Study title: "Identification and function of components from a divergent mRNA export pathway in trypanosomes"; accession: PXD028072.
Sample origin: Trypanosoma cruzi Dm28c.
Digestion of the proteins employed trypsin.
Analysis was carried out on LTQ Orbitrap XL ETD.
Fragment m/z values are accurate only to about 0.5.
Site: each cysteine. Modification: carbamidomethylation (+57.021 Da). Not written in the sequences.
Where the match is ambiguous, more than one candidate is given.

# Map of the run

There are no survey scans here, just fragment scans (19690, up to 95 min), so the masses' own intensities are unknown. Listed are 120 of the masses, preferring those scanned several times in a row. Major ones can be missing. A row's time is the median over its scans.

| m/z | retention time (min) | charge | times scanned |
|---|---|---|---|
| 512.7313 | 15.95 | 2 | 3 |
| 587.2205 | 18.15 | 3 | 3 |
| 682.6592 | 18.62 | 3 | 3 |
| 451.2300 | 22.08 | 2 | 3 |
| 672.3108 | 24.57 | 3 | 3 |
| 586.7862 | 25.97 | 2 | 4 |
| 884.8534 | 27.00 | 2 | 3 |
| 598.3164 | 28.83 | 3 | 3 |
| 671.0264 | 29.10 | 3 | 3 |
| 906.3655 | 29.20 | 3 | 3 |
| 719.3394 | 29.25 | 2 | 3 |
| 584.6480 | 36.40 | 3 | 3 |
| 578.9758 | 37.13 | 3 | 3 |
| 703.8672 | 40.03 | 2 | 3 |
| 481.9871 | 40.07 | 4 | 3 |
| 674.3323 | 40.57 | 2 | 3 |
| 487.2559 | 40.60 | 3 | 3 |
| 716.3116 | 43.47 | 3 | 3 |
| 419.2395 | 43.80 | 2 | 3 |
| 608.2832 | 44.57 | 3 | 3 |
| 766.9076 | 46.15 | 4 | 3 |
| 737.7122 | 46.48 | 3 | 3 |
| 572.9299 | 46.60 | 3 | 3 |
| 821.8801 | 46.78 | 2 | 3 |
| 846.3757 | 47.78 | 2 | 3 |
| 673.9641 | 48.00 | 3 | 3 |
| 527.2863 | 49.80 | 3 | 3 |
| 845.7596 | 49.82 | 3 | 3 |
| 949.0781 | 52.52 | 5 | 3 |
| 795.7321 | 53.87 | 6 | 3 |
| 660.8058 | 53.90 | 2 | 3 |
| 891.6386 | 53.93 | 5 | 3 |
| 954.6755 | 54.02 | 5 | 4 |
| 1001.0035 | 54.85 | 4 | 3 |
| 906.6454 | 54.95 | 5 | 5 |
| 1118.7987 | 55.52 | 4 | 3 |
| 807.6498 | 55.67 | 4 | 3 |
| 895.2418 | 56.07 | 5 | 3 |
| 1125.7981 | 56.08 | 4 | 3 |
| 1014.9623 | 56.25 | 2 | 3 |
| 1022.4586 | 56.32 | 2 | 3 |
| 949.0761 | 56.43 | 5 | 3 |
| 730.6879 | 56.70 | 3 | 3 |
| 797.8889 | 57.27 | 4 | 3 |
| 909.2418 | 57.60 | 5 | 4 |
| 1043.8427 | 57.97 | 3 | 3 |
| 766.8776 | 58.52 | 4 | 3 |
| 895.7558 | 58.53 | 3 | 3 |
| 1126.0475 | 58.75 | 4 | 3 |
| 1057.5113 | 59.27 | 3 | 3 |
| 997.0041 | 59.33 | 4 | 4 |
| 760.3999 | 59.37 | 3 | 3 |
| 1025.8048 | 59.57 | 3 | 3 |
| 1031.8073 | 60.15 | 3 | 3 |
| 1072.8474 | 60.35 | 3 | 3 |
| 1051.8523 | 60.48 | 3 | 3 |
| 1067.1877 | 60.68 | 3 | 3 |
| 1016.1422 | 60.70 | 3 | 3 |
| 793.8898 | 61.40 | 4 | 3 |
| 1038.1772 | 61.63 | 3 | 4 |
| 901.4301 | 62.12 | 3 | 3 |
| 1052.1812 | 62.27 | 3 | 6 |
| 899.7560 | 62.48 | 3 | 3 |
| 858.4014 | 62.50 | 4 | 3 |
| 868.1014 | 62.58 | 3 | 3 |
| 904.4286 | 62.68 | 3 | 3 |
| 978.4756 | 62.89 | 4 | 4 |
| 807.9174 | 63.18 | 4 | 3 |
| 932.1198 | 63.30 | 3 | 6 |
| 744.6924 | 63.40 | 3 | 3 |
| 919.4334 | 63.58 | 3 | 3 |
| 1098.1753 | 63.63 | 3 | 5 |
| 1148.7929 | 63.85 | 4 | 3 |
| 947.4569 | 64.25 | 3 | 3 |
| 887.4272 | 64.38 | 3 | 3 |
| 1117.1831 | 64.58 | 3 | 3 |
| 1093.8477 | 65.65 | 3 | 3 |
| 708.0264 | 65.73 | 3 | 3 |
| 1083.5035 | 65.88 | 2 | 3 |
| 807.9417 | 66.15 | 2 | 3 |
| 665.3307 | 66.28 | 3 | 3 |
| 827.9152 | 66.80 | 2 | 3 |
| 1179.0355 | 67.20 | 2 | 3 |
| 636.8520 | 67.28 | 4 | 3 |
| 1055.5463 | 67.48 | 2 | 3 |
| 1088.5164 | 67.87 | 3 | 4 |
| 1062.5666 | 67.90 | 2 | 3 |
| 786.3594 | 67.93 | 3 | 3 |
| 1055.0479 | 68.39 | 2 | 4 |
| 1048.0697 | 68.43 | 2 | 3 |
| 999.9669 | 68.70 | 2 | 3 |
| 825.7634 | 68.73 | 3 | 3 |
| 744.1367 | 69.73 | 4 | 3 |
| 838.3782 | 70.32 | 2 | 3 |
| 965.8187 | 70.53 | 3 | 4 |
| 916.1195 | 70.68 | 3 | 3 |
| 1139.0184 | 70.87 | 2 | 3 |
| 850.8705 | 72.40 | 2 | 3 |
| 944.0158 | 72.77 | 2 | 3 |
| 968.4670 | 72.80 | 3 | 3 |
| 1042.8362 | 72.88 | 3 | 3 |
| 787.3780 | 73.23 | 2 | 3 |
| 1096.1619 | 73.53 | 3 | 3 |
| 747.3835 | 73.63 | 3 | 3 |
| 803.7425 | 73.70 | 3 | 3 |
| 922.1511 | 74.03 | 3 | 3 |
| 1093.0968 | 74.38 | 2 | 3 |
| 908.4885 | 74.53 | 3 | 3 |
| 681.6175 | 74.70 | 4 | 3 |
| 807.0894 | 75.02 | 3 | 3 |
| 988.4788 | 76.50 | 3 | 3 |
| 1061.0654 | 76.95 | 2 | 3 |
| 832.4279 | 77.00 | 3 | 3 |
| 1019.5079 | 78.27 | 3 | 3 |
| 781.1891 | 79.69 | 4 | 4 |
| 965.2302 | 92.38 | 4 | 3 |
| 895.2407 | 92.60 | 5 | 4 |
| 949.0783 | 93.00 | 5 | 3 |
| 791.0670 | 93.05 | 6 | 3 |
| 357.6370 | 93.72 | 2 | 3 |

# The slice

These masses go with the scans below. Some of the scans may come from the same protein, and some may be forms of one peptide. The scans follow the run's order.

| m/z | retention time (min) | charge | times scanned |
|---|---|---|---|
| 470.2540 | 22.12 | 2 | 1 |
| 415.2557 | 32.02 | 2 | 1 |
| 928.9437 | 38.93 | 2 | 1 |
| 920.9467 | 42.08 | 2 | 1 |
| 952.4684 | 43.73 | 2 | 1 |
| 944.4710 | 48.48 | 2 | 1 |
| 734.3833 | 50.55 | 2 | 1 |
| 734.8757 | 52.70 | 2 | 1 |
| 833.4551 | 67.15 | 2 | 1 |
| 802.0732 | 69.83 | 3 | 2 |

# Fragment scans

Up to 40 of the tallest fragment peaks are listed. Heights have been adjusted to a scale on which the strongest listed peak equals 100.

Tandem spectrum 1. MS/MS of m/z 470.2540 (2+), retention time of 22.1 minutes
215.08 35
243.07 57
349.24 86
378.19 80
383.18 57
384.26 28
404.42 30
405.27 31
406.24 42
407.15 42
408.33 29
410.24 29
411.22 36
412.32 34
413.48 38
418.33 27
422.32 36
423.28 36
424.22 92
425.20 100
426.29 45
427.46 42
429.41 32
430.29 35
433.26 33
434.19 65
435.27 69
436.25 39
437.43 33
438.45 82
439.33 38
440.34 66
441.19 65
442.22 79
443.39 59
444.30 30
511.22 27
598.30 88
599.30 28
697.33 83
Top hit: LEVSQHAR
Conf.: 0.99
Source protein: Ribosomal protein L37 (TCDM_14191, V5BU68)
Assignments:
a_2	215.08
b_2	243.07
y_6 2+	349.24
y_3	383.18
y_4	511.22
y_5	598.30
y_5 isotope	599.30
y_6	697.33

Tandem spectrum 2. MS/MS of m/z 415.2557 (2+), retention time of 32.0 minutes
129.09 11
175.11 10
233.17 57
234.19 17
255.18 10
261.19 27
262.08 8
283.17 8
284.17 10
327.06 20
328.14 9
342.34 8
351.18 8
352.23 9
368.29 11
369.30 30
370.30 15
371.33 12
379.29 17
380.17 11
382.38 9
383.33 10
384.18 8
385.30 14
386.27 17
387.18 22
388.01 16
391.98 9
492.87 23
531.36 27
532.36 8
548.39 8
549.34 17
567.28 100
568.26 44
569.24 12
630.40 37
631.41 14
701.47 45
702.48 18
Top hit: KAVGIWR
Conf.: 0.70
Source protein: Ribosomal protein L37 (TCDM_14191, V5BU68), if the peptide is right
Assignments:
y_1	175.11
y_4	531.36
y_4 isotope	532.36
y_5	630.40
y_5 isotope	631.41
y_6	701.47
y_6 isotope	702.48

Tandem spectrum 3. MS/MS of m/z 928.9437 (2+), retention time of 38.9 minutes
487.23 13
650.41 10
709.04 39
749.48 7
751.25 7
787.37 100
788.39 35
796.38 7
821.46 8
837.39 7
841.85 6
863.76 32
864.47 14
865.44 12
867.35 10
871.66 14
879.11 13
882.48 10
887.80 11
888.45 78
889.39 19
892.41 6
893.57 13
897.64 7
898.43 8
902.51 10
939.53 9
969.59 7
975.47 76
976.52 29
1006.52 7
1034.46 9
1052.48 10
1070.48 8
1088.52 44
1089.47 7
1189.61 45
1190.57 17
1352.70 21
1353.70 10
Top hit: TM[Oxidation]AGGAYTLSTPNNSTVR
Conf.: 0.90
Source protein: Ribosomal protein L37 (TCDM_14191, V5BU68)
Assignments:
b_6-H2O	487.23
b_8-H2O	751.25
y_7	787.37
y_7 isotope	788.39
b_9-H2O	864.47
b_9	882.48
y_8	888.45
y_8 isotope	889.39
b_10	969.59
y_9	975.47
y_9 isotope	976.52
b_11-H2O	1052.48
b_11	1070.48
y_10	1088.52
y_10 isotope	1089.47
y_11	1189.61
y_11 isotope	1190.57
y_12	1352.70
y_12 isotope	1353.70

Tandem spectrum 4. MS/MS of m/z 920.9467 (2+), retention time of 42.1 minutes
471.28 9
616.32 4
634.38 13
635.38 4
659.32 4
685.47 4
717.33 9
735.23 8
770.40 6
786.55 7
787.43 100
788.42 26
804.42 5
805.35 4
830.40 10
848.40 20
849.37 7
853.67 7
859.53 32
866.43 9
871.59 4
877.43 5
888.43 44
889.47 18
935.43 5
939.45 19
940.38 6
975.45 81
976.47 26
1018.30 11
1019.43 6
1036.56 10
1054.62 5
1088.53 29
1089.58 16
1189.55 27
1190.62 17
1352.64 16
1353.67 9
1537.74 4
Compared with scan 3, the neutral mass is about 15.99 Da lighter. Shared peaks include scan 3's y_7, y_8, y_9, y_10, y_11 and y_12. Moved by the same mass: scan 3's b_9 to 866.43, b_11 to 1054.62.
Top hit: TMAGGAYTLSTPNNSTVR
Conf.: 0.90
Source protein: Ribosomal protein L37 (TCDM_14191, V5BU68)
Assignments:
b_6-H2O	471.28
b_8-H2O	735.23
y_7-NH3	770.40
y_7	787.43
y_7 isotope	788.42
b_9-H2O	848.40
b_9	866.43
y_8	888.43
y_8 isotope	889.47
b_10-H2O	935.43
y_9	975.45
y_9 isotope	976.47
b_11-H2O	1036.56
b_11	1054.62
y_10	1088.53
y_10 isotope	1089.58
y_11	1189.55
y_11 isotope	1190.62
y_12	1352.64
y_12 isotope	1353.67
y_15	1537.74

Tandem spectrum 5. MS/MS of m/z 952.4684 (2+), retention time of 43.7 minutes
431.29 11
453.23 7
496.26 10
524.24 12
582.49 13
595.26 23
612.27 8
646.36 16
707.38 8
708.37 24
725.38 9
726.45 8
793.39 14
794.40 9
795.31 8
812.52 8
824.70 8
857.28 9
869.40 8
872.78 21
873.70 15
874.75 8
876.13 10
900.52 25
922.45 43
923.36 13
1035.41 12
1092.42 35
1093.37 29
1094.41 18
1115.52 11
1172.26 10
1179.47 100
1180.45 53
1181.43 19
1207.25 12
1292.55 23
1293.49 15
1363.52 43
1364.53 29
Top hit: AANAGGVAISGLEM[Oxidation]SQNAAR
Conf.: 0.99
Source protein: Glutamate dehydrogenase (C4B63_57g131, O61083)
Assignments:
y_4	431.29
b_7-NH3	524.24
b_8-NH3	595.26
b_8	612.27
y_6	646.36
b_9-H2O	707.38
b_9-NH3	708.37
b_9	725.38
y_7	793.39
b_10	812.52
y_17 2+	824.70
b_11	869.40
y_8	922.45
y_8 isotope	923.36
y_9	1035.41
y_10	1092.42
y_10 isotope	1093.37
y_11	1179.47
y_11 isotope	1180.45
y_12	1292.55
y_12 isotope	1293.49
y_13	1363.52
y_13 isotope	1364.53

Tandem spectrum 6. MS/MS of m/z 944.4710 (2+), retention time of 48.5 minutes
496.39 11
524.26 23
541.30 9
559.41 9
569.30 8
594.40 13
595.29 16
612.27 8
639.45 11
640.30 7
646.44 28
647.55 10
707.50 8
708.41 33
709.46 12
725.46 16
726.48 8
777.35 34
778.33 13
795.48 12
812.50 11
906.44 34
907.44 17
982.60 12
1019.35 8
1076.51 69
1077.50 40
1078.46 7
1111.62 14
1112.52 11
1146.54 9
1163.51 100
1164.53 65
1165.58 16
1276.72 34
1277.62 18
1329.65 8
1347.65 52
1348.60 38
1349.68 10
Compared with scan 5, this peptide measures about 15.99 Da lighter. Recurring here: that scan's b_8, b_9, b_10 and y_6. Moved by the same mass: that scan's y_7 to 777.35, y_8 to 906.44, y_9 to 1019.35, y_10 to 1076.51, y_11 to 1163.51.
Top hit: AANAGGVAISGLEMSQNAAR
Conf.: 0.90
Source protein: Glutamate dehydrogenase (C4B63_57g131, O61083)
Assignments:
b_7-NH3	524.26
b_7	541.30
y_5	559.41
b_8-H2O	594.40
b_8-NH3	595.29
b_8	612.27
y_6	646.44
y_6 isotope	647.55
b_9-H2O	707.50
b_9-NH3	708.41
b_9-NH3 isotope	709.46
b_9	725.46
b_9 isotope	726.48
y_7	777.35
y_7 isotope	778.33
b_10-NH3	795.48
b_10	812.50
y_8	906.44
y_8 isotope	907.44
b_12	982.60
y_9	1019.35
y_10	1076.51
y_10 isotope	1077.50
b_13	1111.62
b_13 isotope	1112.52
y_11-NH3	1146.54
y_11	1163.51
y_11 isotope	1164.53
y_12	1276.72
y_12 isotope	1277.62
b_15	1329.65
y_13	1347.65
y_13 isotope	1348.60

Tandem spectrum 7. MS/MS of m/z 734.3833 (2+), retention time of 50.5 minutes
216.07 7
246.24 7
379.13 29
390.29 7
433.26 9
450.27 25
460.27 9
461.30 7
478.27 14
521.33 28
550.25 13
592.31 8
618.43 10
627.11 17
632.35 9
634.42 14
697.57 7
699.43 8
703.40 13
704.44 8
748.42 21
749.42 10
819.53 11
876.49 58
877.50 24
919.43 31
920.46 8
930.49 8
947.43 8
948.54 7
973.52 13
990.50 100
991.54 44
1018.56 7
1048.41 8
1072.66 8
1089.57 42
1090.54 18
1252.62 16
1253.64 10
Top hit: TNYVNGANIAGFVK
Conf.: 0.99
Source protein: Glutamate dehydrogenase (C4B63_57g131, O61083)
Assignments:
b_2	216.07
y_2	246.24
b_3	379.13
y_4-NH3	433.26
y_4	450.27
b_4-H2O	460.27
b_4	478.27
y_5	521.33
b_5	592.31
y_12 2+	627.11
b_6-NH3	632.35
y_6	634.42
y_7	748.42
y_7 isotope	749.42
y_8	819.53
y_9	876.49
y_9 isotope	877.50
a_9	919.43
b_9-NH3	930.49
b_9	947.43
y_10-NH3	973.52
y_10	990.50
y_10 isotope	991.54
b_10	1018.56
y_11-NH3	1072.66
y_11	1089.57
y_11 isotope	1090.54
y_12	1252.62
y_12 isotope	1253.64

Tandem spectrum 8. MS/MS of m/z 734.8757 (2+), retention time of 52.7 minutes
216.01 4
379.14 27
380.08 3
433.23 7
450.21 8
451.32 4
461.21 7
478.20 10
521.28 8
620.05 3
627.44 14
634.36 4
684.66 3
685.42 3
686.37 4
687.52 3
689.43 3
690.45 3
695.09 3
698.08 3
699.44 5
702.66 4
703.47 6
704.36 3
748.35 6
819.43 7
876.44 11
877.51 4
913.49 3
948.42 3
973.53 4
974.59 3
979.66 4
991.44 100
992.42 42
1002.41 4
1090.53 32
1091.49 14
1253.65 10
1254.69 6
Relative to scan 7, the neutral mass is about 0.98 Da heavier. Shared peaks include scan 7's b_4, y_4, y_5, y_6, y_7, y_8, y_9 and y_12 2+.
Top hit: TNYVN[Deamidated]GANIAGFVK
Conf.: 0.95
Source protein: Glutamate dehydrogenase (C4B63_57g131, O61083)
Assignments:
b_2	216.01
b_3	379.14
b_3 isotope	380.08
y_4-NH3	433.23
y_4	450.21
b_4-NH3	461.21
b_4	478.20
y_5	521.28
y_12 2+	627.44
y_6	634.36
y_7	748.35
y_8	819.43
y_9	876.44
y_9 isotope	877.51
b_9	948.42
y_10-H2O	973.53
y_10	991.44
y_10 isotope	992.42
b_10-NH3	1002.41
y_11	1090.53
y_11 isotope	1091.49
y_12	1253.65
y_12 isotope	1254.69

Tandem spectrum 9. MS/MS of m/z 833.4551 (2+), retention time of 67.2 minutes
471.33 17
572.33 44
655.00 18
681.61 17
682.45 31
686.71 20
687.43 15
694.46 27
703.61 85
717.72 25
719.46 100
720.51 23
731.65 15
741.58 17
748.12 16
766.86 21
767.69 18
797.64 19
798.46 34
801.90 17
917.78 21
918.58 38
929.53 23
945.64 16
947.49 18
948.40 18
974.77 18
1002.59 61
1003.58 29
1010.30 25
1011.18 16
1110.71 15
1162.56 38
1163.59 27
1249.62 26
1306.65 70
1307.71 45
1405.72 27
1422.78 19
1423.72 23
Top hit: FLVGSCGLLFTNLPK
Conf.: 0.99
Source protein: Ribosome assembly factor mrt4 (C3747_33g238, A0A2V2X1L5)
Assignments:
y_4	471.33
y_5	572.33
y_13-H2O 2+	694.46
y_13 2+	703.61
y_6	719.46
y_6 isotope	720.51
b_9-H2O	929.53
y_8	945.64
b_9	947.49
y_9	1002.59
y_9 isotope	1003.58
y_10	1162.56
y_10 isotope	1163.59
y_11	1249.62
y_12	1306.65
y_12 isotope	1307.71
y_13	1405.72
b_13	1422.78

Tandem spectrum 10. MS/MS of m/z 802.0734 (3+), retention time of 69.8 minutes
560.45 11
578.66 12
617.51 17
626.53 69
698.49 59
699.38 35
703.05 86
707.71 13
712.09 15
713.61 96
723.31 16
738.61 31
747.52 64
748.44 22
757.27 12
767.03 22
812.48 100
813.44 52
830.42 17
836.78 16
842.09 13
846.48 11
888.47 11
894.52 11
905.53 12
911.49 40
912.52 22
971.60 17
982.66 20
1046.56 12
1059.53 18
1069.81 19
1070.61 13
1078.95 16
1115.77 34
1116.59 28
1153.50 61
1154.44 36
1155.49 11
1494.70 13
Top hit: FTPVDYTDDVPTAAVNPLEALR
Conf.: 0.90
Source protein: CWF21 domain-containing protein (C4B63_69g30, A0A2V2UXA0)
Assignments:
b_5	560.45
y_12 2+	626.53
y_6	698.49
y_6 isotope	699.38
b_13-H2O 2+	703.05
b_13 2+	712.09
b_6	723.31
b_14-H2O 2+	738.61
b_14 2+	747.52
y_7	812.48
y_7 isotope	813.44
y_8-NH3	894.52
y_8	911.49
y_8 isotope	912.52
y_18-H2O 2+	971.60
y_9	982.66
y_20 2+	1078.95
b_21 2+	1115.77
b_10	1153.50
b_10 isotope	1154.44

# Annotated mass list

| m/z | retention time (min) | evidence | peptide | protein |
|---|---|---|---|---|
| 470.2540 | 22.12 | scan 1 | LEVSQHAR | Ribosomal protein L37 (V5BU68) |
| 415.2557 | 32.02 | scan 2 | KAVGIWR (uncertain) | Ribosomal protein L37 (V5BU68), if the peptide is right |
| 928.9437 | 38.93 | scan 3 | TM[Oxidation]AGGAYTLSTPNNSTVR | Ribosomal protein L37 (V5BU68) |
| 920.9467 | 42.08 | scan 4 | TMAGGAYTLSTPNNSTVR | Ribosomal protein L37 (V5BU68) |
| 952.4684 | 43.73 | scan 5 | AANAGGVAISGLEM[Oxidation]SQNAAR | Glutamate dehydrogenase (O61083) |
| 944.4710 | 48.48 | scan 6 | AANAGGVAISGLEMSQNAAR | Glutamate dehydrogenase (O61083) |
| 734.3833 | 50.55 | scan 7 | TNYVNGANIAGFVK | Glutamate dehydrogenase (O61083) |
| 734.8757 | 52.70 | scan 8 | TNYVN[Deamidated]GANIAGFVK | Glutamate dehydrogenase (O61083) |
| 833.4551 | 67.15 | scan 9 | FLVGSCGLLFTNLPK | Ribosome assembly factor mrt4 (A0A2V2X1L5) |
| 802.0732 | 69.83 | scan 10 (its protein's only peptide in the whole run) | FTPVDYTDDVPTAAVNPLEALR | CWF21 domain-containing protein (A0A2V2UXA0) (rests on one peptide) |

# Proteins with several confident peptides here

- Scans 1, 3 and 4: 2 peptides of Ribosomal protein L37 (TCDM_14191, V5BU68). These scans cover residues 29-36 and 63-80 of its 90 residues. Scan 2 may belong here too.
- Scans 5, 6, 7 and 8: 2 peptides of Glutamate dehydrogenase (C4B63_57g131, O61083). These scans cover residues 371-390 and 423-436 of its 447 residues.